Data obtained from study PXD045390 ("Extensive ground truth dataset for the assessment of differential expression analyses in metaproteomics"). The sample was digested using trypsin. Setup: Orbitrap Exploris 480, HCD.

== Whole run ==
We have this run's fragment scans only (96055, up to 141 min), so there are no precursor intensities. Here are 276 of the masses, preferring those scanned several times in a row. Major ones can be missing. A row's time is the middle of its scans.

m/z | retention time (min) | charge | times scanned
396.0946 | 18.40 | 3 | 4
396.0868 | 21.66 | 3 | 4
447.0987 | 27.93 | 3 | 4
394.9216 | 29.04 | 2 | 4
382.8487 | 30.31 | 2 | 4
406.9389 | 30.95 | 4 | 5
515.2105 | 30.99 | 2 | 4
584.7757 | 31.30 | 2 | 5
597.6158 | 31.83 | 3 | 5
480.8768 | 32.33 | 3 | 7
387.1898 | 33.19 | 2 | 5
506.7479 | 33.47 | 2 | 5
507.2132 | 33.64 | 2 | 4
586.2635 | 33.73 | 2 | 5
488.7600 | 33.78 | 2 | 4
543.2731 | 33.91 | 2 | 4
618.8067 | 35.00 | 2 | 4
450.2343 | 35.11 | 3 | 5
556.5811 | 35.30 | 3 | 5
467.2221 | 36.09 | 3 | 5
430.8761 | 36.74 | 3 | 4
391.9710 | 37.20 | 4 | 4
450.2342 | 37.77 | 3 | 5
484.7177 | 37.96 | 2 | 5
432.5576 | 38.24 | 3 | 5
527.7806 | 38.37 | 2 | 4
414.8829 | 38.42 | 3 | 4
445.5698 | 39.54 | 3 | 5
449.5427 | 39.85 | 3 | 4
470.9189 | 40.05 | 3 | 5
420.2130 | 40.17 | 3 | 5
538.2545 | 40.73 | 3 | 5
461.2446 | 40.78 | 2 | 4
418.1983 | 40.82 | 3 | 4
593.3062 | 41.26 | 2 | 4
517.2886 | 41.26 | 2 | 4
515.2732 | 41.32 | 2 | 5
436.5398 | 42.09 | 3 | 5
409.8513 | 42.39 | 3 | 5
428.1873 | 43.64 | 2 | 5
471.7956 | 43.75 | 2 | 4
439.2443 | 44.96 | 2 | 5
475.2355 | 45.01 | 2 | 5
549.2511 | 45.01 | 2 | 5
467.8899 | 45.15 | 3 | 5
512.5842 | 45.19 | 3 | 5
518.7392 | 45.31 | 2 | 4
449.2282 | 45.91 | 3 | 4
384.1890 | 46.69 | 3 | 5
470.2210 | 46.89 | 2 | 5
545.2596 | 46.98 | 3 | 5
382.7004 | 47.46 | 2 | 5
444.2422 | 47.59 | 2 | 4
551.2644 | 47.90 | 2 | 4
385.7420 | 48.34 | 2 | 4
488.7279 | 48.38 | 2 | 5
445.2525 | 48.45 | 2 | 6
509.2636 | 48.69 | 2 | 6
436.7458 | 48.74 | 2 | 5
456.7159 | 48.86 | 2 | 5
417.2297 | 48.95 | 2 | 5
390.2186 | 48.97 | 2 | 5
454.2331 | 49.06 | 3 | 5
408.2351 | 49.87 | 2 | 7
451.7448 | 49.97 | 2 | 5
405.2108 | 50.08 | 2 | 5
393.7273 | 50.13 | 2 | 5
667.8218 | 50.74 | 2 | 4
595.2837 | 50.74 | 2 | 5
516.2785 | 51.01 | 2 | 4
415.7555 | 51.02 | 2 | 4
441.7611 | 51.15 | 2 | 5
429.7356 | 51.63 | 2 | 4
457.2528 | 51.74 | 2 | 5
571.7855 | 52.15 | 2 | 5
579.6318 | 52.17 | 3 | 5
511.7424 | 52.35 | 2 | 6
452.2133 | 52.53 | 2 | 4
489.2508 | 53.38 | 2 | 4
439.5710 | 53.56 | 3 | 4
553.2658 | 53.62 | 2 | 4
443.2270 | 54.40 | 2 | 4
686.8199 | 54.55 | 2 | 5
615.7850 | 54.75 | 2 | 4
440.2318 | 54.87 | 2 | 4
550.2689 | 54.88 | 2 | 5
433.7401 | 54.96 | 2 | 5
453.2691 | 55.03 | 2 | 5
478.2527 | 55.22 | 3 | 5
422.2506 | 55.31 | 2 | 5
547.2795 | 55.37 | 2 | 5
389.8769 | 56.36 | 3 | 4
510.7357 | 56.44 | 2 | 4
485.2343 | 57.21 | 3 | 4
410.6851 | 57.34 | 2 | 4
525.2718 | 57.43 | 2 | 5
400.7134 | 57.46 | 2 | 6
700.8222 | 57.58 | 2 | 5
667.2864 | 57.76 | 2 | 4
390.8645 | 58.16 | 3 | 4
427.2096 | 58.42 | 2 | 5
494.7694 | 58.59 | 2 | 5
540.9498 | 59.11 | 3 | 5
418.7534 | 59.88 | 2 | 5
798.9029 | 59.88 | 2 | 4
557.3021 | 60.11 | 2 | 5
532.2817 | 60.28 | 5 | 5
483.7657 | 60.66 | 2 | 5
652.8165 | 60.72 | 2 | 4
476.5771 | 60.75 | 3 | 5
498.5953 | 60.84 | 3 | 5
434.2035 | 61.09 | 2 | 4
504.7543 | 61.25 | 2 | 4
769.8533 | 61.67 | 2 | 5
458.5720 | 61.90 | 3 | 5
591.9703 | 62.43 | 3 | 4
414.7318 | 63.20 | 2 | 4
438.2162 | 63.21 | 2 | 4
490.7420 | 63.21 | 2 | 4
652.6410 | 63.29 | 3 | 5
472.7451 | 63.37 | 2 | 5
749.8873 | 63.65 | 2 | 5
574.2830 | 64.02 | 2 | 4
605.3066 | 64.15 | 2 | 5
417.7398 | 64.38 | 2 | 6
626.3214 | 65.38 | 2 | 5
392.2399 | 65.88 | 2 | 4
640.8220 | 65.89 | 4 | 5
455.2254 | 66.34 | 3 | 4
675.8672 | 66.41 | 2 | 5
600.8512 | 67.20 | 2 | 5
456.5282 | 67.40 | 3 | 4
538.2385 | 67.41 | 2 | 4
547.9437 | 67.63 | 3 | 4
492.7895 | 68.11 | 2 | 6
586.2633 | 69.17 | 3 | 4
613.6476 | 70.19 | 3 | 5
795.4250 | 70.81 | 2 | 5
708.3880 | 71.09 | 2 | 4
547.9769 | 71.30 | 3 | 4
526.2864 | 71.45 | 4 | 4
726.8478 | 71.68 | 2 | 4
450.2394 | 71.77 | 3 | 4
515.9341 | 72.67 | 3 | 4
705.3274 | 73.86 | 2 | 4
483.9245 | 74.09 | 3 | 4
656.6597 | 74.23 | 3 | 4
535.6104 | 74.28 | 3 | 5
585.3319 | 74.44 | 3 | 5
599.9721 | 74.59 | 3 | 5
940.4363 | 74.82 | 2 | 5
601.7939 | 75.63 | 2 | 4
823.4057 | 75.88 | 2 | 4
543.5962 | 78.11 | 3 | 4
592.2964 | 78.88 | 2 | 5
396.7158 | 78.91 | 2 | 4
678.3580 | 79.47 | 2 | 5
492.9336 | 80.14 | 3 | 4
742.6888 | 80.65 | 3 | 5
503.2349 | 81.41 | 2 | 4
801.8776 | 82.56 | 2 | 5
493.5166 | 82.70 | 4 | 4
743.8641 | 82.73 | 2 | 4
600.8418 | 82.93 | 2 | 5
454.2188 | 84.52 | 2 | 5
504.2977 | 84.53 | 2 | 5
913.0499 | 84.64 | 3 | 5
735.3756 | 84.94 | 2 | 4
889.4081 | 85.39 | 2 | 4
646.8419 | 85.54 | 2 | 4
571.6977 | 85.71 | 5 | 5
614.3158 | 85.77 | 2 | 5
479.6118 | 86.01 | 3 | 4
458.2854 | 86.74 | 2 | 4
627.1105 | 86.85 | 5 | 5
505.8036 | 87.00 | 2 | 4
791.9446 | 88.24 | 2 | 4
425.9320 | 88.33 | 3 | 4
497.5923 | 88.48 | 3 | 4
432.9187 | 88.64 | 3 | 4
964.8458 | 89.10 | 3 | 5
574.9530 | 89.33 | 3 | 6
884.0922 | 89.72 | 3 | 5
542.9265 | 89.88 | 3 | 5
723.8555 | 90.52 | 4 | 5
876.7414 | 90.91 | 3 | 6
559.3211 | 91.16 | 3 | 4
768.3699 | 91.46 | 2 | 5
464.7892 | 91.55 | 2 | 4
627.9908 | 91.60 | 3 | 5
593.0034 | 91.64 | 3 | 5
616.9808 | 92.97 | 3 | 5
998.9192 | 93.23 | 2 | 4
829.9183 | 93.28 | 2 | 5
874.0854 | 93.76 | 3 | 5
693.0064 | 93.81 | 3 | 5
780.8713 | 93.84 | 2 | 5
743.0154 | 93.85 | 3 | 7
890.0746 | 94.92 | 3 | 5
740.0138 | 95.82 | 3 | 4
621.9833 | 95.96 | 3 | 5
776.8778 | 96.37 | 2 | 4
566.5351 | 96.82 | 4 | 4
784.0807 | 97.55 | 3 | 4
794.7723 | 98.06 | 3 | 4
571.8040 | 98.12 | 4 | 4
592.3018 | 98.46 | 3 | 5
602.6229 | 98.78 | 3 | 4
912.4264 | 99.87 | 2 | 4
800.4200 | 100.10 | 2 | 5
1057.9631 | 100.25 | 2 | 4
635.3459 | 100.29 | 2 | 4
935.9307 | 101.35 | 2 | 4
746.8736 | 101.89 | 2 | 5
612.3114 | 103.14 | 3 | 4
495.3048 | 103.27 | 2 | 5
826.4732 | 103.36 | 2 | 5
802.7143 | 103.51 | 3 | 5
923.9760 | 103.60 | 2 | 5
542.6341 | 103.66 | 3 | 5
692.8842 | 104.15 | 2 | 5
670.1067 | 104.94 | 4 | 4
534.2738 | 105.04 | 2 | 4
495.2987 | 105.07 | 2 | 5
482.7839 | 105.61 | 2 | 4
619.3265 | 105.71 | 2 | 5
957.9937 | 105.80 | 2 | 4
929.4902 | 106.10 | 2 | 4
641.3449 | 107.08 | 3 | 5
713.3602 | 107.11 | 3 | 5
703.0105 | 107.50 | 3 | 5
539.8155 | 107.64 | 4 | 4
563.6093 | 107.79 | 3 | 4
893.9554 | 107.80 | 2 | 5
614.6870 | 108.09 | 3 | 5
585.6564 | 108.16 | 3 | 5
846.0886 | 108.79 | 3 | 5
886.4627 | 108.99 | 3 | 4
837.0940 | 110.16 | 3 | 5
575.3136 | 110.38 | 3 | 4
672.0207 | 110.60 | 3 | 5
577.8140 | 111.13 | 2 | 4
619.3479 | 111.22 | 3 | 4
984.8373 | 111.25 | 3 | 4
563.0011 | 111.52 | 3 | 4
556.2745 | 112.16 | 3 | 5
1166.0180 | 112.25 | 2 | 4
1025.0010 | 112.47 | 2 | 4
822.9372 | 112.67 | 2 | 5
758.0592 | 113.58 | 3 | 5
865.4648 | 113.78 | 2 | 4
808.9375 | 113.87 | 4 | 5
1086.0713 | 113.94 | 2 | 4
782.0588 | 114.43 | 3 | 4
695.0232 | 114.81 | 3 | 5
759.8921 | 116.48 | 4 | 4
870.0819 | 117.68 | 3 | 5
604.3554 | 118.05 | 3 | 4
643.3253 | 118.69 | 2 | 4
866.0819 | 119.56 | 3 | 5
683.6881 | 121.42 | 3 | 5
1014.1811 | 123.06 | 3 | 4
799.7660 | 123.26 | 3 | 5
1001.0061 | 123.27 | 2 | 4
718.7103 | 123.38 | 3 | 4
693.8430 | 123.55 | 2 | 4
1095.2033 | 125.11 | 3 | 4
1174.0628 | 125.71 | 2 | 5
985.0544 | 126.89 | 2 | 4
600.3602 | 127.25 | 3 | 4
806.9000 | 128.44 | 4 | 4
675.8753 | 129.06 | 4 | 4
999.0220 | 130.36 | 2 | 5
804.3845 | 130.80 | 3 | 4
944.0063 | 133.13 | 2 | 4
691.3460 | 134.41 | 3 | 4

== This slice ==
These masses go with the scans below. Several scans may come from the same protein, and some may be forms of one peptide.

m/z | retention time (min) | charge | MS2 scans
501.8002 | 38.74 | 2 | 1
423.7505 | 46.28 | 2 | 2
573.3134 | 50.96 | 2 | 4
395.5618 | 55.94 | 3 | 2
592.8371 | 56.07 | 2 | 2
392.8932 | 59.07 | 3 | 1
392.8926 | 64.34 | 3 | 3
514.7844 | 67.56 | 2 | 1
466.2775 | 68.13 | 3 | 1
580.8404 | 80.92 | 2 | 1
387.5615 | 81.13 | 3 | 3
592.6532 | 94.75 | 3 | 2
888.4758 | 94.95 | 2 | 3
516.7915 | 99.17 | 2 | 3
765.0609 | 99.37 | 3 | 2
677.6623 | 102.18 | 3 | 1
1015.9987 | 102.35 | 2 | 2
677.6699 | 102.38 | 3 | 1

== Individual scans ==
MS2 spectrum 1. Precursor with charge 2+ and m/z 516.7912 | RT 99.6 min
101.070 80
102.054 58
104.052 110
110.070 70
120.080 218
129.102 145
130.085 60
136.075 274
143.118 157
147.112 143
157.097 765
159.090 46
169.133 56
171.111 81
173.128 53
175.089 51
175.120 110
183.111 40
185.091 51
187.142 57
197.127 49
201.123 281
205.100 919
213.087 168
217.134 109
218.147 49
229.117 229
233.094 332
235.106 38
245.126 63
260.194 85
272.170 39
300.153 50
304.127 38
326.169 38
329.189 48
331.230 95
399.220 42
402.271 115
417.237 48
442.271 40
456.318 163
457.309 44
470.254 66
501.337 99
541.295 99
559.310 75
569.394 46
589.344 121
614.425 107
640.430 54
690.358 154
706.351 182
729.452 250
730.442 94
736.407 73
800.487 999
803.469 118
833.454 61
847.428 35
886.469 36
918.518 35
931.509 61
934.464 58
Sequence: TMADLVAALK (0.99)
Labelled peaks:
* 104.052 = Imm-M
* 129.102 = y1-H2O
* 130.085 = y1-NH3
* 147.112 = y1
* 205.100 = a2
* 233.094 = b2
* 260.194 = y2
* 300.153 = internal ADL
* 304.127 = b3
* 331.230 = y3
* 399.220 = internal ADLV
* 402.271 = y4
* 501.337 = y5
* 614.425 = y6
* 729.452 = y7
* 800.487 = y8
* 886.469 = b9

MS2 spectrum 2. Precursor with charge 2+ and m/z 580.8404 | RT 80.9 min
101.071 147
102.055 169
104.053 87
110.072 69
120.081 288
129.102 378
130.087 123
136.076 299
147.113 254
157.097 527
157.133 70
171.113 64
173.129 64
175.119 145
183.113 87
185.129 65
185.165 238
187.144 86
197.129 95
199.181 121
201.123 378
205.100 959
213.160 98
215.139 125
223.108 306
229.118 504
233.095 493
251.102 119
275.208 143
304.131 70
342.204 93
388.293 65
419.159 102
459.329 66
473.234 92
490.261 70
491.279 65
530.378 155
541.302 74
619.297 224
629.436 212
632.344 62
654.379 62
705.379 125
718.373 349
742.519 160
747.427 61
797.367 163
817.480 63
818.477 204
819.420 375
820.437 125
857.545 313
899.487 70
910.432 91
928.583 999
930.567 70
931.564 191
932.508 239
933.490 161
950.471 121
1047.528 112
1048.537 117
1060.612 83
Compared with scan 1, this peptide measures about 128.10 Da heavier. The peaks in common include that scan's b2, b3 and y1. Moved by the same mass: that scan's y2 to 388.293 (y3 here), y3 to 459.329 (y4 here), y5 to 629.436 (y6 here), y6 to 742.519 (y7 here), y7 to 857.545 (y8 here).
Sequence: TMADLVAALKK (0.99)
Labelled peaks:
* 104.053 = Imm-M
* 129.102 = y1-H2O
* 130.087 = y1-NH3
* 147.113 = y1
* 205.100 = a2
* 233.095 = b2
* 275.208 = y2
* 304.131 = b3
* 388.293 = y3
* 419.159 = b4
* 459.329 = y4
* 629.436 = y6
* 742.519 = y7
* 857.545 = y8
* 928.583 = y9
Likely co-fragmented peptide: LDLTVEDTVR [z=2] - y1 175.119, b2 229.118, b3 342.204, y4 490.261, y6 718.373, y7 819.420, y8 932.508, y9 1047.528

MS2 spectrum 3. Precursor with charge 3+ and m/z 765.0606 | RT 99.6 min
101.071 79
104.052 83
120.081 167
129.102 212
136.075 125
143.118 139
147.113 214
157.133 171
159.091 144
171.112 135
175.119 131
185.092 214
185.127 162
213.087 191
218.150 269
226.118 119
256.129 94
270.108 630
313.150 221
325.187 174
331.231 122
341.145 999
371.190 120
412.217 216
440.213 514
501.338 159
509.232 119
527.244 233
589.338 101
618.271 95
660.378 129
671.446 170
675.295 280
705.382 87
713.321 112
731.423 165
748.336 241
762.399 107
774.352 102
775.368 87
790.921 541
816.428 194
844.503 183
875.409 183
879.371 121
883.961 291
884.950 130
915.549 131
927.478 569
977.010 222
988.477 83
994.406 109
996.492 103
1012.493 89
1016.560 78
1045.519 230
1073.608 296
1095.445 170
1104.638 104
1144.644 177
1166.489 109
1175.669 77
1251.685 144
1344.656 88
Sequence: DPGAVSWGGGSAGGTDHIAVGLIAK (0.99)
Labelled peaks:
* 129.102 = y1-H2O
* 143.118 = internal AV-CO
* 147.113 = y1
* 157.133 = internal IA-CO
* 159.091 = Imm-W
* 171.112 = internal AV
* 185.092 = a2
* 185.127 = internal IA
* 213.087 = b2
* 218.150 = y2
* 226.118 = internal PGA
* 270.108 = b3
* 313.150 = a4
* 325.187 = internal PGAV
* 331.231 = y3
* 341.145 = b4
* 412.217 = a5
* 440.213 = b5
* 501.338 = y5
* 509.232 = b6-H2O
* 527.244 = b6
* 671.446 = y7
* 705.382 = y15^2
* 713.321 = b7
* 790.921 = y18^2
* 883.961 = y19^2
* 927.478 = y20^2
* 977.010 = y21^2
Likely co-fragmented peptide: TTALAGTALAAPAFVR [z=2] - y1 175.119, y6 660.378, y7 731.423, y8 844.503, y11 1073.608, y12 1144.644

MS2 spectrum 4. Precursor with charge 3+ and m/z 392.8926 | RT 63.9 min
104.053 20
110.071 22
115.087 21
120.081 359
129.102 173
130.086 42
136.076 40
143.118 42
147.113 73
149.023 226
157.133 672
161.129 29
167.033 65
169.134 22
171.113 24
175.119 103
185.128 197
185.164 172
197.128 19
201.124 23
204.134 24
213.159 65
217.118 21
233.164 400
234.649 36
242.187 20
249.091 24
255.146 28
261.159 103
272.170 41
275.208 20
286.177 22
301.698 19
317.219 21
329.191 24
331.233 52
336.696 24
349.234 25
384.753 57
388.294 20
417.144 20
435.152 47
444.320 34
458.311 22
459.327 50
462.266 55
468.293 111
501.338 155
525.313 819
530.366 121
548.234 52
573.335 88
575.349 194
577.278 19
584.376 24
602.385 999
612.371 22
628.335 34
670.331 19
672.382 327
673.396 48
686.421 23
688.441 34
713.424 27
Relative to scan 2, the neutral mass is about 15.99 Da heavier. Recurring here: scan 2's y1, y2, y3 and y4. Moved by the same mass: scan 2's b2 to 249.091, b4 to 435.152.
Sequence: TM(ox)ADLVAALKK (0.90)
Labelled peaks:
* 104.053 = Imm-M
* 129.102 = y1-H2O
* 130.086 = y1-NH3
* 147.113 = y1
* 249.091 = b2
* 275.208 = y2
* 388.294 = y3
* 417.144 = b4-H2O
* 435.152 = b4
* 459.327 = y4
* 530.366 = y5
* 548.234 = b5

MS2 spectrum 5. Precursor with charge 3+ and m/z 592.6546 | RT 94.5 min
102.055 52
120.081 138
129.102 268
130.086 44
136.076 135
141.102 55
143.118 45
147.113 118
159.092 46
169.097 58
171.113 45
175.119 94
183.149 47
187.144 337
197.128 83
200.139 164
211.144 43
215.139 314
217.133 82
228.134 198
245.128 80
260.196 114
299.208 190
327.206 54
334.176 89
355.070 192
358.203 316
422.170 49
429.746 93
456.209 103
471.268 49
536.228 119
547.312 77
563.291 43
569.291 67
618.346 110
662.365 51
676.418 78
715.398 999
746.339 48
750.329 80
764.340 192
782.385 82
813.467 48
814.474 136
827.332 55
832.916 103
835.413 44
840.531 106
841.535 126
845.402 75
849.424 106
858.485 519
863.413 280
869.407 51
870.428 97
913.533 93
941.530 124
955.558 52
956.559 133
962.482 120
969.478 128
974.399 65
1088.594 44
Sequence: LTGEYEAVVVPAASEIK (0.99)
Labelled peaks:
* 102.055 = Imm-E
* 129.102 = y1-H2O
* 130.086 = y1-NH3
* 136.076 = Imm-Y
* 141.102 = internal PA-CO
* 143.118 = internal AV-CO
* 147.113 = y1
* 169.097 = internal PA
* 171.113 = internal AV
* 187.144 = a2
* 197.128 = b2-H2O
* 215.139 = b2
* 260.196 = y2
* 358.203 = y7^2
* 456.209 = internal PAASE
* 547.312 = y5
* 569.291 = internal PAASEI
* 618.346 = y6
* 715.398 = y7
* 746.339 = b7-H2O
* 764.340 = b7
* 814.474 = y8
* 835.413 = a8
* 845.402 = b8-H2O
* 863.413 = b8
* 913.533 = y9
* 962.482 = b9

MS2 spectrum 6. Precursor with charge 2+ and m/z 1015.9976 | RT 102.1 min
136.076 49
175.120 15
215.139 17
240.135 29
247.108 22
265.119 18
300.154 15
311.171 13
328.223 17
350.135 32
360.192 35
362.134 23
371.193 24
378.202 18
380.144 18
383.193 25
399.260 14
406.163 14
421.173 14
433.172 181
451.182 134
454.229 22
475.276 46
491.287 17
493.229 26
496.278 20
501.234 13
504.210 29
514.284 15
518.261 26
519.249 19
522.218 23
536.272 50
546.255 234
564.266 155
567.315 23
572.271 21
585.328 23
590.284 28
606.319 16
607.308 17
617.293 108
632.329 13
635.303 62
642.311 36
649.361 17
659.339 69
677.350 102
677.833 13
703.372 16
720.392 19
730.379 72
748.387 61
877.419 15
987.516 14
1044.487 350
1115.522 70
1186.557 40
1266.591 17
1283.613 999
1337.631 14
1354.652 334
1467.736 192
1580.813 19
Sequence: ADYTIIAPAAPGGGWDQTAR (0.99)
Labelled peaks:
* 136.076 = Imm-Y
* 175.120 = y1
* 215.139 = internal TI
* 240.135 = internal APA
* 247.108 = internal YT-H2O
* 265.119 = internal YT
* 311.171 = internal APAA
* 328.223 = internal TII
* 350.135 = b3
* 360.192 = internal YTI-H2O
* 362.134 = internal DYT-H2O
* 378.202 = internal YTI
* 380.144 = internal DYT
* 399.260 = internal TIIA
* 433.172 = b4-H2O
* 451.182 = b4
* 491.287 = internal YTII
* 493.229 = internal DYTI
* 536.272 = a5
* 546.255 = b5-H2O
* 564.266 = b5
* 590.284 = y5
* 642.311 = y13^2
* 659.339 = b6-H2O
* 677.350 = b6
* 677.833 = y14^2
* 720.392 = a7
* 730.379 = b7-H2O
* 748.387 = b7
* 987.516 = b10
* 1044.487 = y10
* 1115.522 = y11
* 1186.557 = y12
* 1266.591 = y13-NH3
* 1283.613 = y13
* 1337.631 = y14-NH3
* 1354.652 = y14
* 1467.736 = y15
* 1580.813 = y16

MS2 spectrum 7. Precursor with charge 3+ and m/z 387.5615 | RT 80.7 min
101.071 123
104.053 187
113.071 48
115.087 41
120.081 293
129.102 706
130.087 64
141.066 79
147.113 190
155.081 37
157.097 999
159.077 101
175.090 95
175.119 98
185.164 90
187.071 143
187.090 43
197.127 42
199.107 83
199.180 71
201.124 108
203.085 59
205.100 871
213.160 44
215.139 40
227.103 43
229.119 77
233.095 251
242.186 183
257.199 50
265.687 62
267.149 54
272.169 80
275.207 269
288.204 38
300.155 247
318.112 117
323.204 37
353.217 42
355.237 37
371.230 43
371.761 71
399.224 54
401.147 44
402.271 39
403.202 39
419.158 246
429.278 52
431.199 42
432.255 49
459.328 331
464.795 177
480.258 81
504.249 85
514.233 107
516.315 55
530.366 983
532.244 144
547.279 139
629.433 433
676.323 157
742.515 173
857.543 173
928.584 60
Same neutral mass as scan 2, at another charge and at about the same time. The peaks in common include scan 2's b4, y1, y2, y4, y6, y7, y8 and y9.
Sequence: TMADLVAALKK (0.99)
Labelled peaks:
* 104.053 = Imm-M
* 129.102 = y1-H2O
* 130.087 = y1-NH3
* 147.113 = y1
* 159.077 = internal AD-CO
* 175.090 = internal MA-CO
* 185.164 = internal LV-CO
* 187.071 = internal AD
* 201.124 = internal DL-CO
* 203.085 = internal MA
* 205.100 = a2
* 213.160 = internal LV
* 229.119 = internal DL
* 233.095 = b2
* 242.186 = internal LK
* 257.199 = y2-H2O
* 265.687 = y5^2
* 275.207 = y2
* 300.155 = internal ADL
* 318.112 = internal MAD
* 371.761 = y7^2
* 399.224 = internal ADLV
* 401.147 = b4-H2O
* 419.158 = b4
* 429.278 = y8^2
* 459.328 = y4
* 464.795 = y9^2
* 504.249 = a5
* 514.233 = b5-H2O
* 530.366 = y5
* 532.244 = b5
* 629.433 = y6
* 742.515 = y7
* 857.543 = y8
* 928.584 = y9

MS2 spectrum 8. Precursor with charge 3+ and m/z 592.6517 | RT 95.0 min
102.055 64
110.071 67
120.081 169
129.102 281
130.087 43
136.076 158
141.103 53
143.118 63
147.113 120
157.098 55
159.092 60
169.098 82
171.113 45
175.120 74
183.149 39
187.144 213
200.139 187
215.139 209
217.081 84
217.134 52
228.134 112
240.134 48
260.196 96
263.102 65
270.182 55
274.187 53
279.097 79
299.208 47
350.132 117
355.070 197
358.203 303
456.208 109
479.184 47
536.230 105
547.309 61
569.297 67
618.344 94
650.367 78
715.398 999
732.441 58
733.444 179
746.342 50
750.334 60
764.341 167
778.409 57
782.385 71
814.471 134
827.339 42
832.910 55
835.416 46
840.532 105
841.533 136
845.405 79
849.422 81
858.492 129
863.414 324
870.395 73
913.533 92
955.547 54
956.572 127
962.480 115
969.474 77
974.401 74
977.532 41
The same precursor as scan 5 and at about the same time. The peaks in common include scan 5's y1, y2, y5, y6, y7, y7^2, y8 and y9.
Sequence: LTGEYEAVVVPAASEIK (0.99)
Labelled peaks:
* 102.055 = Imm-E
* 129.102 = y1-H2O
* 130.087 = y1-NH3
* 136.076 = Imm-Y
* 141.103 = internal PA-CO
* 143.118 = internal AV-CO
* 147.113 = y1
* 169.098 = internal PA
* 171.113 = internal AV
* 187.144 = a2
* 215.139 = b2
* 217.081 = internal SE
* 240.134 = internal PAA
* 260.196 = y2
* 270.182 = internal AVV
* 350.132 = internal GEY
* 358.203 = y7^2
* 456.208 = internal PAASE
* 547.309 = y5
* 618.344 = y6
* 715.398 = y7
* 746.342 = b7-H2O
* 764.341 = b7
* 814.471 = y8
* 835.416 = a8
* 845.405 = b8-H2O
* 863.414 = b8
* 913.533 = y9
* 962.480 = b9

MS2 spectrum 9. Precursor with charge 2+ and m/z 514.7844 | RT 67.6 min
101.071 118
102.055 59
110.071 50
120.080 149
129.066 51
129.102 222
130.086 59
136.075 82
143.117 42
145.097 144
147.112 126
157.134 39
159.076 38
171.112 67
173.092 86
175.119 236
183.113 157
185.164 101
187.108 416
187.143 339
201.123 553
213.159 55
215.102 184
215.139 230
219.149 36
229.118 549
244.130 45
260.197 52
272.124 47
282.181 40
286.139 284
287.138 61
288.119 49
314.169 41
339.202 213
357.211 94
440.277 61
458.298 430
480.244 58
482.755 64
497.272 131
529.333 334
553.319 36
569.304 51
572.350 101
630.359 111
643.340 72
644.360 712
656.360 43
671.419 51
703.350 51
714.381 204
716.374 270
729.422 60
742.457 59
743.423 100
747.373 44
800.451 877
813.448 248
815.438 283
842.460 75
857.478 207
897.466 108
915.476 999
Sequence: IDGVDAPTLK (0.99)
Labelled peaks:
* 129.102 = y1-H2O
* 130.086 = y1-NH3
* 147.112 = y1
* 187.108 = internal VD-CO
* 187.143 = internal TL-CO
* 201.123 = a2
* 215.102 = internal VD
* 215.139 = internal TL
* 229.118 = b2
* 260.197 = y2
* 272.124 = internal DGV
* 286.139 = b3
* 314.169 = y6-NH3^2
* 458.298 = y4
* 529.333 = y5
* 644.360 = y6
* 743.423 = y7
* 800.451 = y8
* 897.466 = y9-H2O
* 915.476 = y9
Likely co-fragmented peptide: TADAVNGLLR [z=2] - b2 173.092, y1 175.119, b3 288.119, y5 572.350, y6 671.419, y7 742.457, y8 857.478

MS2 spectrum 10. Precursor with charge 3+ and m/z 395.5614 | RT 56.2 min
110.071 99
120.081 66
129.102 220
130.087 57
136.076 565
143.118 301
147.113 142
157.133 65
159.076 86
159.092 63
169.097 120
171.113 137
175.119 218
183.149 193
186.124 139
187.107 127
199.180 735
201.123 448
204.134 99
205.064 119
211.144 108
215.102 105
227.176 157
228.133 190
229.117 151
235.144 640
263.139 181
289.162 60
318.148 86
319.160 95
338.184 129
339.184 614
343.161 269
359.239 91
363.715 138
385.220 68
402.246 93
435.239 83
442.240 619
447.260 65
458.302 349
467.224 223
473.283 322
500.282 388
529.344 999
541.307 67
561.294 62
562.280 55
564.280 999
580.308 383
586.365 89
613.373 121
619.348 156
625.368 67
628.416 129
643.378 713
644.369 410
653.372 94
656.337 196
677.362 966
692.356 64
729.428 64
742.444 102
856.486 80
Relative to scan 9, the neutral mass is about 156.11 Da heavier. Recurring here: scan 9's y1, y4, y5 and y6. Shifted by that mass: that scan's b2 to 385.220 (b3 here), b3 to 442.240 (b4 here).
Sequence: RIDGVDAPTLK (0.90)
Labelled peaks:
* 129.102 = y1-H2O
* 130.087 = y1-NH3
* 147.113 = y1
* 385.220 = b3
* 442.240 = b4
* 458.302 = y4
* 529.344 = y5
* 541.307 = b5
* 644.369 = y6
* 656.337 = b6
Likely co-fragmented peptide: VDLNVPVKDGK [z=3] - y2 204.134, b2 215.102, y3 319.160, y6 643.378, y7 742.444, y8 856.486

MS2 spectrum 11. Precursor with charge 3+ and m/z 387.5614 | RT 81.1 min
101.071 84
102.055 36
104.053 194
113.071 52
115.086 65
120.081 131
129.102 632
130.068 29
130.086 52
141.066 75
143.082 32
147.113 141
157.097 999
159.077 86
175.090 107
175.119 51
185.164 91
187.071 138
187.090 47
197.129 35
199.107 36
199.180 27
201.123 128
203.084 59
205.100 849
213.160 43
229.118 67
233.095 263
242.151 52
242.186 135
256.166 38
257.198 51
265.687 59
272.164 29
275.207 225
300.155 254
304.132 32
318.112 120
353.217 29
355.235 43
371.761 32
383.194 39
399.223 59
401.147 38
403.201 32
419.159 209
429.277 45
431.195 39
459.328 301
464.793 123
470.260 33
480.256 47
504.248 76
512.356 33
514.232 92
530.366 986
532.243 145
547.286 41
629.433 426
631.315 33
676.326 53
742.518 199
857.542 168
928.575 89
The same precursor as scan 7 and at about the same time. Recurring here: scan 7's y5^2, y6, y7, y7^2, y8, y8^2, y9 and y9^2.
Sequence: TMADLVAALKK (0.99)
Labelled peaks:
* 104.053 = Imm-M
* 115.086 = internal AA-CO
* 129.102 = y1-H2O
* 130.086 = y1-NH3
* 143.082 = internal AA
* 147.113 = y1
* 159.077 = internal AD-CO
* 175.090 = internal MA-CO
* 185.164 = internal LV-CO
* 187.071 = internal AD
* 201.123 = internal DL-CO
* 203.084 = internal MA
* 205.100 = a2
* 213.160 = internal LV
* 229.118 = internal DL
* 233.095 = b2
* 242.151 = internal VAA
* 242.186 = internal LK
* 256.166 = internal AAL
* 257.198 = y2-H2O
* 265.687 = y5^2
* 275.207 = y2
* 300.155 = internal ADL
* 304.132 = b3
* 318.112 = internal MAD
* 355.235 = internal LVAA
* 371.761 = y7^2
* 399.223 = internal ADLV
* 401.147 = b4-H2O
* 419.159 = b4
* 429.277 = y8^2
* 431.195 = internal MADL
* 459.328 = y4
* 464.793 = y9^2
* 504.248 = a5
* 514.232 = b5-H2O
* 530.366 = y5
* 532.243 = b5
* 629.433 = y6
* 631.315 = b6
* 742.518 = y7
* 857.542 = y8
* 928.575 = y9

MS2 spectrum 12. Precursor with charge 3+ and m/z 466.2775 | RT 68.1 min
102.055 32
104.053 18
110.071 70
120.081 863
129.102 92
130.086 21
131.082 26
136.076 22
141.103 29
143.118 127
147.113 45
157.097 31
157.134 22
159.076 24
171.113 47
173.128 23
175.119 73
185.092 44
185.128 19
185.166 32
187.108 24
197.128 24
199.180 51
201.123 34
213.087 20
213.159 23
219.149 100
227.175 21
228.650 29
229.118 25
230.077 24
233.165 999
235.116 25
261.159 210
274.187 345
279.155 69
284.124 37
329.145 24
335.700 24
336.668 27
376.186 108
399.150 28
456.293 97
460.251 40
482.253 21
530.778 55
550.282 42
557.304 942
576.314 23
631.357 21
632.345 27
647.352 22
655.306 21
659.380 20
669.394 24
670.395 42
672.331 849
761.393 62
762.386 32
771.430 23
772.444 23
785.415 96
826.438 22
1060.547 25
Sequence: SPVTLKDVTPIAR (0.90)
Labelled peaks:
* 157.097 = a2
* 175.119 = y1
* 185.092 = b2
* 228.650 = y4^2
* 456.293 = y4
* 771.430 = y7
Likely co-fragmented peptide: FIDPADVR [z=2] - b2 261.159, y2 274.187, b3 376.186, y4 460.251, y5 557.304, y6 672.331, y7 785.415

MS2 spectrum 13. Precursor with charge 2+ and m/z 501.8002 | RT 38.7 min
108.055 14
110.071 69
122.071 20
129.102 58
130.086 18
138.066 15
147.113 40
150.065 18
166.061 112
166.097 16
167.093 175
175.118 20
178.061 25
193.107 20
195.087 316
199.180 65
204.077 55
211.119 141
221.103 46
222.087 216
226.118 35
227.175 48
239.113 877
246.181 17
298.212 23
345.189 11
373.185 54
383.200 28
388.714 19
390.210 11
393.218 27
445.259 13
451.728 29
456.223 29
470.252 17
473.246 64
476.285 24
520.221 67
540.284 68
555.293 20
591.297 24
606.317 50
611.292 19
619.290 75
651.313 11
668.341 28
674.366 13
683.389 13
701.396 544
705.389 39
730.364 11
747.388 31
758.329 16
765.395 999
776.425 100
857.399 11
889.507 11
Sequence: LLAVSSEKR (0.90)
Labelled peaks:
* 175.118 = y1
* 199.180 = a2
* 227.175 = b2
* 298.212 = b3
* 388.714 = y7^2
* 445.259 = y8^2
* 606.317 = y5
* 705.389 = y6
* 776.425 = y7
* 889.507 = y8
Likely co-fragmented peptide: THPQFM(ox)VK [z=2] - y1 147.113, b2 239.113, y2 246.181, y3 393.218, y4 540.284, b5 611.292, y5 668.341, b6 758.329, y6 765.395, b7 857.399

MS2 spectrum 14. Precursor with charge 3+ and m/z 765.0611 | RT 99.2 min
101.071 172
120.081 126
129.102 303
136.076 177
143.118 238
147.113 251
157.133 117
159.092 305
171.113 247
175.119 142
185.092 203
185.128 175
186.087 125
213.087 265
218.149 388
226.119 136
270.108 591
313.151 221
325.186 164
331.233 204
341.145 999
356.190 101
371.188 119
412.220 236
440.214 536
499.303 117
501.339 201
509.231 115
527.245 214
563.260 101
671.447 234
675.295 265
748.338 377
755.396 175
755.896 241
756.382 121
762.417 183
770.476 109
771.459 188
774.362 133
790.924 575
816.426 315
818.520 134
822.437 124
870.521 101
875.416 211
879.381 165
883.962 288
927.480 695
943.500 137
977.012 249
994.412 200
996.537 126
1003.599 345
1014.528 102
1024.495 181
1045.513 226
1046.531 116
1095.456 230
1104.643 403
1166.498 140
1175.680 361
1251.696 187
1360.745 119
The same precursor as scan 3 and at about the same time. Shared peaks include that scan's y2, y3, y5, y7, y18^2, y19^2, y20^2 and y21^2.
Sequence: DPGAVSWGGGSAGGTDHIAVGLIAK (0.99)
Labelled peaks:
* 129.102 = y1-H2O
* 143.118 = internal AV-CO
* 147.113 = y1
* 157.133 = internal IA-CO
* 159.092 = Imm-W
* 171.113 = internal AV
* 185.092 = a2
* 185.128 = internal IA
* 186.087 = internal AGG
* 213.087 = b2
* 218.149 = y2
* 226.119 = internal PGA
* 270.108 = b3
* 313.151 = a4
* 325.186 = internal PGAV
* 331.233 = y3
* 341.145 = b4
* 412.220 = a5
* 440.214 = b5
* 501.339 = y5
* 509.231 = b6-H2O
* 527.245 = b6
* 671.447 = y7
* 762.417 = y17^2
* 790.924 = y18^2
* 883.962 = y19^2
* 927.480 = y20^2
* 977.012 = y21^2
* 1251.696 = y13
Likely co-fragmented peptide: IPSAVGYQPTLATDMGQMQER [z=3] - y1 175.119, y4 563.260, y6 748.338, b8 816.426, y7 879.381, y8 994.412, b10 1014.528, y9 1095.456, y10 1166.498

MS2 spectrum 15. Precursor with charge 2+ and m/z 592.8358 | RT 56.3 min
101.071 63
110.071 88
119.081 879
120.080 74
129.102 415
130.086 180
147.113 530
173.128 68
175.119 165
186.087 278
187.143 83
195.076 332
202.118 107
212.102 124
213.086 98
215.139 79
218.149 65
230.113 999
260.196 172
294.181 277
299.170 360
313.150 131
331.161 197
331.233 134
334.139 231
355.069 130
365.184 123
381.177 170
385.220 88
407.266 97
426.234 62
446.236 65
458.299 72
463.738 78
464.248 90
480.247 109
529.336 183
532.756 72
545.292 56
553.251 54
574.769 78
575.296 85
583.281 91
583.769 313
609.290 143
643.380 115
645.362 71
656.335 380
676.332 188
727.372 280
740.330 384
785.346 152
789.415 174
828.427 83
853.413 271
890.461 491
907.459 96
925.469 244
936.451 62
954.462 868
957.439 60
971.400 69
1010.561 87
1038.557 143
The same neutral mass as scan 10, at another charge and at about the same time. Recurring here: scan 10's b3, b6, y1, y4 and y5.
Sequence: RIDGVDAPTLK (0.99)
Labelled peaks:
* 129.102 = y1-H2O
* 130.086 = y1-NH3
* 147.113 = y1
* 260.196 = y2
* 385.220 = b3
* 458.299 = y4
* 529.336 = y5
* 656.335 = b6
* 727.372 = b7
* 907.459 = b9-H2O
* 925.469 = b9
* 1010.561 = y10-H2O
* 1038.557 = b10
Likely co-fragmented peptide: TQTLMEVSM(ox)K [z=2] - b2 230.113, b3 331.161, y3 381.177, y4 480.247, y5 609.290, y6 740.330, y7 853.413, y8 954.462

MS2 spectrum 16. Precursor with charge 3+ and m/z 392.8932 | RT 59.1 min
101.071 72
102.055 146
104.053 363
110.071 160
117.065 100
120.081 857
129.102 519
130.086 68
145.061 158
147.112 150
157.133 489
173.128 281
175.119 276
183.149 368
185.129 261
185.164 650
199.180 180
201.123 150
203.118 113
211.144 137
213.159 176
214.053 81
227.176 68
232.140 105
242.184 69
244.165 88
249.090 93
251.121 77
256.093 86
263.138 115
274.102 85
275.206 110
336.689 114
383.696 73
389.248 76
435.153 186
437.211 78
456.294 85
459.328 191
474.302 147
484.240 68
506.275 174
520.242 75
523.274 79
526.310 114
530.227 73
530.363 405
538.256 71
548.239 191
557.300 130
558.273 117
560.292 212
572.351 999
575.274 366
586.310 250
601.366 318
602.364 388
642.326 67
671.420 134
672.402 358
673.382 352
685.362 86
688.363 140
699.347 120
Same precursor as scan 4, but 5 min earlier. Recurring here: scan 4's b2, b4, b5, y1, y2, y4 and y5.
Sequence: TM(ox)ADLVAALKK (0.90)
Labelled peaks:
* 104.053 = Imm-M
* 129.102 = y1-H2O
* 130.086 = y1-NH3
* 147.112 = y1
* 249.090 = b2
* 275.206 = y2
* 435.153 = b4
* 459.328 = y4
* 484.240 = b5-CH4SO
* 520.242 = a5
* 530.227 = b5-H2O
* 530.363 = y5
* 548.239 = b5

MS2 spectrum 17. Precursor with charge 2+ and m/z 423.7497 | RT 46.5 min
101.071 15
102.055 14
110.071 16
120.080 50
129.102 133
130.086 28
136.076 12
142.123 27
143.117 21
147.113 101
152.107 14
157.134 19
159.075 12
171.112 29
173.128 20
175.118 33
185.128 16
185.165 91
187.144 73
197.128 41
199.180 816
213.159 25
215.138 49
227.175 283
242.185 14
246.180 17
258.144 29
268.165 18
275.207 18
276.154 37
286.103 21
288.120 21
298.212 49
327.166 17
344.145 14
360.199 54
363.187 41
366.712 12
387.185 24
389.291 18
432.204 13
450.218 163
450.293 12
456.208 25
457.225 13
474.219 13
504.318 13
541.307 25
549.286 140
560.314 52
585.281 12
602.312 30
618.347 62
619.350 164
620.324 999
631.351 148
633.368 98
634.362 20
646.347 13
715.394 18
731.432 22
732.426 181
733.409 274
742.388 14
Relative to scan 13, the neutral mass is about 156.10 Da lighter. Recurring here: that scan's b2 and b3. Moved by the same mass: that scan's y5 to 450.218 (y4 here), y6 to 549.286 (y5 here), y7 to 620.324 (y6 here), y8 to 733.409 (y7 here).
Sequence: LLAVSSEK (0.99)
Labelled peaks:
* 102.055 = Imm-E
* 129.102 = y1-H2O
* 130.086 = y1-NH3
* 143.117 = internal AV-CO
* 147.113 = y1
* 157.134 = internal LA-CO
* 171.112 = internal AV
* 185.128 = internal LA
* 199.180 = a2
* 227.175 = b2
* 258.144 = y2-H2O
* 276.154 = y2
* 298.212 = b3
* 363.187 = y3
* 432.204 = y4-H2O
* 450.218 = y4
* 549.286 = y5
* 602.312 = y6-H2O
* 620.324 = y6
* 715.394 = y7-H2O
* 733.409 = y7

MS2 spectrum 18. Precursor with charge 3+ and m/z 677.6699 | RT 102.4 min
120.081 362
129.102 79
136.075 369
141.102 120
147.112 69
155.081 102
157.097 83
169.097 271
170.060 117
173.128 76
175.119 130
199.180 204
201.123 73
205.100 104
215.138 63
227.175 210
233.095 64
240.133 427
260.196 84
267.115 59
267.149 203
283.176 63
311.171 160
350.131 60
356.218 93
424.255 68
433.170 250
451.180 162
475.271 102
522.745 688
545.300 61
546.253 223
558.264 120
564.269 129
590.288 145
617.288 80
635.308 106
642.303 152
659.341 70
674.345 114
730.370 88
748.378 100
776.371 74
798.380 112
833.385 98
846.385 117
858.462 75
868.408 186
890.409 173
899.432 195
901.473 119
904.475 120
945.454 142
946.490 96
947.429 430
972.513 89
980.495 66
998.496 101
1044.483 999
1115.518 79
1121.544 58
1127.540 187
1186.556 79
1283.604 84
The same neutral mass as scan 6, at another charge and at about the same time. The peaks in common include scan 6's b7, y1, y5, y10, y11, y12, y13 and y13^2.
Sequence: ADYTIIAPAAPGGGWDQTAR (0.99)
Labelled peaks:
* 136.075 = Imm-Y
* 141.102 = internal AP-CO
* 155.081 = internal PG
* 169.097 = internal AP
* 175.119 = y1
* 199.180 = internal II-CO
* 215.138 = internal TI
* 227.175 = internal II
* 240.133 = internal APA
* 311.171 = internal APAA
* 350.131 = b3
* 433.170 = b4-H2O
* 451.180 = b4
* 522.745 = y10^2
* 546.253 = b5-H2O
* 558.264 = y11^2
* 564.269 = b5
* 590.288 = y5
* 642.303 = y13^2
* 659.341 = b6-H2O
* 730.370 = b7-H2O
* 748.378 = b7
* 776.371 = y6
* 833.385 = y7
* 890.409 = y8
* 947.429 = y9
* 980.495 = y19^2
* 1044.483 = y10
* 1115.518 = y11
* 1186.556 = y12
* 1283.604 = y13

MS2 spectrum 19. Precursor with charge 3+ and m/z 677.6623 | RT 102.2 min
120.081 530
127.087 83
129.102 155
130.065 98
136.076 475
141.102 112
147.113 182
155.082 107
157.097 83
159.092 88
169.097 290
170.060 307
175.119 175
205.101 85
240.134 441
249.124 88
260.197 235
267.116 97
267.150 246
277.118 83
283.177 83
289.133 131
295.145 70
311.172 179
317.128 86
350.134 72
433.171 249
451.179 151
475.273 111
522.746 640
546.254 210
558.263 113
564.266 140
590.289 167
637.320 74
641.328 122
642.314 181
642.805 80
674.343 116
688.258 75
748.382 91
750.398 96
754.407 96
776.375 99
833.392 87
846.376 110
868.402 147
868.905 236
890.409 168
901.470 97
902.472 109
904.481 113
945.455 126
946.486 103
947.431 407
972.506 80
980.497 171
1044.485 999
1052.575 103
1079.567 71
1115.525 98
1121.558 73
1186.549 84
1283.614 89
Same neutral mass as scan 6, at another charge and at about the same time. Recurring here: that scan's b7, y1, y5, y10, y11, y12, y13 and y13^2.
Sequence: ADYTIIAPAAPGGGWDQTAR (0.90)
Labelled peaks:
* 127.087 = internal PG-CO
* 136.076 = Imm-Y
* 141.102 = internal AP-CO
* 155.082 = internal PG
* 159.092 = Imm-W
* 169.097 = internal AP
* 175.119 = y1
* 240.134 = internal APA
* 311.172 = internal APAA
* 350.134 = b3
* 433.171 = b4-H2O
* 451.179 = b4
* 522.746 = y10^2
* 546.254 = b5-H2O
* 558.263 = y11^2
* 564.266 = b5
* 590.289 = y5
* 642.314 = y13^2
* 748.382 = b7
* 776.375 = y6
* 833.392 = y7
* 890.409 = y8
* 947.431 = y9
* 980.497 = y19^2
* 1044.485 = y10
* 1115.525 = y11
* 1186.549 = y12
* 1283.614 = y13

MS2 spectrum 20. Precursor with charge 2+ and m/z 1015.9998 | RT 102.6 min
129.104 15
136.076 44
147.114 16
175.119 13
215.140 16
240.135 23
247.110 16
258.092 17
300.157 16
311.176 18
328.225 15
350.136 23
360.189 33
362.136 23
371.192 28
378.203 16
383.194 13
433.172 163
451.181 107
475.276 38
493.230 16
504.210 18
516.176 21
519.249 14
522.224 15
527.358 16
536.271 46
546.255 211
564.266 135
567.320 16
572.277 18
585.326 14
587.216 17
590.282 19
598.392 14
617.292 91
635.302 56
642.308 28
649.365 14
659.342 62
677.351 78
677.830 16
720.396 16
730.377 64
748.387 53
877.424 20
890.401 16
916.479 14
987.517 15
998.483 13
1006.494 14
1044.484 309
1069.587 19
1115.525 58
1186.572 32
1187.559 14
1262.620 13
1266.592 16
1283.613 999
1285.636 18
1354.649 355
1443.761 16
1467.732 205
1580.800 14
Same neutral mass as scan 18, at another charge and at about the same time. Shared peaks include that scan's y1, y5, y8, y10, y11, y12, y13 and y13^2.
Sequence: ADYTIIAPAAPGGGWDQTAR (0.99)
Labelled peaks:
* 136.076 = Imm-Y
* 175.119 = y1
* 215.140 = internal TI
* 240.135 = internal APA
* 328.225 = internal TII
* 350.136 = b3
* 360.189 = internal YTI-H2O
* 378.203 = internal YTI
* 433.172 = b4-H2O
* 451.181 = b4
* 493.230 = internal DYTI
* 536.271 = a5
* 546.255 = b5-H2O
* 564.266 = b5
* 572.277 = y5-H2O
* 590.282 = y5
* 642.308 = y13^2
* 659.342 = b6-H2O
* 677.351 = b6
* 677.830 = y14^2
* 720.396 = a7
* 730.377 = b7-H2O
* 748.387 = b7
* 890.401 = y8
* 916.479 = b9
* 987.517 = b10
* 1044.484 = y10
* 1115.525 = y11
* 1186.572 = y12
* 1266.592 = y13-NH3
* 1283.613 = y13
* 1354.649 = y14
* 1467.732 = y15
* 1580.800 = y16

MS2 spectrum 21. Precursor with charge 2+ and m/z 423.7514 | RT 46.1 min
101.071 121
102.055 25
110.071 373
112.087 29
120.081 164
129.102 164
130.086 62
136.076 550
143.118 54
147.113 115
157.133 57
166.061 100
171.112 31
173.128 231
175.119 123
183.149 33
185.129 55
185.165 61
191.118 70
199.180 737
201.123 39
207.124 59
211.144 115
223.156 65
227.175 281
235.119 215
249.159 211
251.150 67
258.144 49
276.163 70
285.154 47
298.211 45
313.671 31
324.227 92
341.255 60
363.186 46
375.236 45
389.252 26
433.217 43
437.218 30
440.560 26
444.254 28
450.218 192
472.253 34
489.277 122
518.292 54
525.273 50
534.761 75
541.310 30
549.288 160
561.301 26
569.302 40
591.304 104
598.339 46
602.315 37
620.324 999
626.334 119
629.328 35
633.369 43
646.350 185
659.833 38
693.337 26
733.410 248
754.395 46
The same precursor as scan 17 and at about the same time. Shared peaks include scan 17's b2, b3, y1, y3, y4, y5, y6 and y7.
Sequence: LLAVSSEK (0.99)
Labelled peaks:
* 102.055 = Imm-E
* 129.102 = y1-H2O
* 130.086 = y1-NH3
* 147.113 = y1
* 199.180 = a2
* 227.175 = b2
* 258.144 = y2-H2O
* 298.211 = b3
* 363.186 = y3
* 450.218 = y4
* 549.288 = y5
* 602.315 = y6-H2O
* 620.324 = y6
* 733.410 = y7
Likely co-fragmented peptide: LYPHLADQQHNVTR [z=4] - y1 175.119, y3 375.236, y4 489.277, y5 626.334, y6 754.395

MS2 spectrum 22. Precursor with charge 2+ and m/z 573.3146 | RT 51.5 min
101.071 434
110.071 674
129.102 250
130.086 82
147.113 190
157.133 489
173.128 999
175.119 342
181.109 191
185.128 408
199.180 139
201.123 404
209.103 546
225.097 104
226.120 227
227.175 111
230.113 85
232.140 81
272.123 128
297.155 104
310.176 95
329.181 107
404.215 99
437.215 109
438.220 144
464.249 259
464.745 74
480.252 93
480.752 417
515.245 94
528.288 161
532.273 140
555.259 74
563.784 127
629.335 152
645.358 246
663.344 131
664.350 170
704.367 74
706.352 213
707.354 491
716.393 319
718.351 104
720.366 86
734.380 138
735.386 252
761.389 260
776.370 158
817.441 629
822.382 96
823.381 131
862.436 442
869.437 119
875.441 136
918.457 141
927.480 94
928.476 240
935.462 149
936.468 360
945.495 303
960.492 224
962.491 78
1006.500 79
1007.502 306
Sequence: SLQTALQQEK (0.99)
Labelled peaks:
* 101.071 = Imm-Q
* 129.102 = y1-H2O
* 130.086 = y1-NH3
* 147.113 = y1
* 173.128 = a2
* 201.123 = b2
* 329.181 = b3
* 404.215 = y3
* 464.249 = y8-H2O^2
* 464.745 = y8-NH3^2
* 515.245 = y4-NH3
* 532.273 = y4
* 645.358 = y5
* 716.393 = y6
* 817.441 = y7
* 927.480 = y8-H2O
* 928.476 = y8-NH3
* 945.495 = y8

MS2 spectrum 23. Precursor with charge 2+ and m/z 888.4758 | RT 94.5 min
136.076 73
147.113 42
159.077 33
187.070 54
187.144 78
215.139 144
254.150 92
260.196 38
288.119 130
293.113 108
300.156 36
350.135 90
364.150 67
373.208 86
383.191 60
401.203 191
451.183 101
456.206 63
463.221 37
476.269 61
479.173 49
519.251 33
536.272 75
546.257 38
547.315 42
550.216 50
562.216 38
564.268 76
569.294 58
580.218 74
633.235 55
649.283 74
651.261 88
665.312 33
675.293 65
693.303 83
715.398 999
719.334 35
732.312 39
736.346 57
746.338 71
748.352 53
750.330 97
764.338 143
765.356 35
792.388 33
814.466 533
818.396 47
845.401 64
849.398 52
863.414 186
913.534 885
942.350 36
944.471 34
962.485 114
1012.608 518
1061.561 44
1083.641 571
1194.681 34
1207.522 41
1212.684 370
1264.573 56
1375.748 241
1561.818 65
Same neutral mass as scan 8, in a different charge state and at about the same time. Recurring here: scan 8's b8, b9, y1, y2, y5, y7, y8 and y9.
Sequence: LTGEYEAVVVPAASEIK (0.99)
Labelled peaks:
* 136.076 = Imm-Y
* 147.113 = y1
* 159.077 = internal TG
* 187.070 = internal GE
* 187.144 = a2
* 215.139 = b2
* 254.150 = b3-H2O
* 260.196 = y2
* 288.119 = internal TGE
* 293.113 = internal EY
* 300.156 = internal EAV
* 350.135 = internal GEY
* 364.150 = internal YEA
* 373.208 = a4
* 383.191 = b4-H2O
* 401.203 = b4
* 451.183 = internal TGEY
* 456.206 = internal PAASE
* 463.221 = internal YEAV
* 476.269 = y4
* 536.272 = a5
* 546.257 = b5-H2O
* 547.315 = y5
* 564.268 = b5
* 569.294 = internal PAASEI
* 665.312 = a6
* 675.293 = b6-H2O
* 693.303 = b6
* 715.398 = y7
* 736.346 = a7
* 746.338 = b7-H2O
* 764.338 = b7
* 814.466 = y8
* 845.401 = b8-H2O
* 863.414 = b8
* 913.534 = y9
* 944.471 = b9-H2O
* 962.485 = b9
* 1012.608 = y10
* 1061.561 = b10
* 1083.641 = y11
* 1194.681 = y12-H2O
* 1212.684 = y12
* 1375.748 = y13
* 1561.818 = y15

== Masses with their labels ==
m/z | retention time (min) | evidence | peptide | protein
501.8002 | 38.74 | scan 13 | LLAVSSEKR | Conserved hypothetical exported protein (Q1MBU1)
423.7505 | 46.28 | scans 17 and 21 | LLAVSSEK | Conserved hypothetical exported protein (Q1MBU1)
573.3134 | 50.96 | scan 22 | SLQTALQQEK | Conserved hypothetical exported protein (Q1MBU1)
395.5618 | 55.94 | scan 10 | RIDGVDAPTLK | Conserved hypothetical exported protein (Q1MBU1)
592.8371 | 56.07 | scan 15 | RIDGVDAPTLK | Conserved hypothetical exported protein (Q1MBU1)
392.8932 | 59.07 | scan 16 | TM(ox)ADLVAALKK | Conserved hypothetical exported protein (Q1MBU1)
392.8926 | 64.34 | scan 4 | TM(ox)ADLVAALKK | Conserved hypothetical exported protein (Q1MBU1)
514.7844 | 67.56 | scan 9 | IDGVDAPTLK | Conserved hypothetical exported protein (Q1MBU1)
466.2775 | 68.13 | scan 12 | SPVTLKDVTPIAR | Conserved hypothetical exported protein (Q1MBU1)
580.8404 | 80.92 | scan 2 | TMADLVAALKK | Conserved hypothetical exported protein (Q1MBU1)
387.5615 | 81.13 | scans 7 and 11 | TMADLVAALKK | Conserved hypothetical exported protein (Q1MBU1)
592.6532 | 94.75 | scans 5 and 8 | LTGEYEAVVVPAASEIK | Conserved hypothetical exported protein (Q1MBU1)
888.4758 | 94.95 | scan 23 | LTGEYEAVVVPAASEIK | Conserved hypothetical exported protein (Q1MBU1)
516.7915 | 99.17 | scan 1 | TMADLVAALK | Conserved hypothetical exported protein (Q1MBU1)
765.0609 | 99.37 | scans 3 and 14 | DPGAVSWGGGSAGGTDHIAVGLIAK | Conserved hypothetical exported protein (Q1MBU1)
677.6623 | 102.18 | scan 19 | ADYTIIAPAAPGGGWDQTAR | Conserved hypothetical exported protein (Q1MBU1)
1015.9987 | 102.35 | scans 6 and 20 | ADYTIIAPAAPGGGWDQTAR | Conserved hypothetical exported protein (Q1MBU1)
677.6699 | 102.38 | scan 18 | ADYTIIAPAAPGGGWDQTAR | Conserved hypothetical exported protein (Q1MBU1)

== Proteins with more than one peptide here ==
- Scans 1, 2, 3, 4, 5, 6, 7, 8, 9, 10, 11, 12, 13, 14, 15, 16, 17, 18, 19, 20, 21, 22 and 23: 11 peptides of Conserved hypothetical exported protein (RL4103, Q1MBU1, Rhizobium johnstonii). These scans cover residues 21-50, 99-164 and 214-232 of its 314 residues.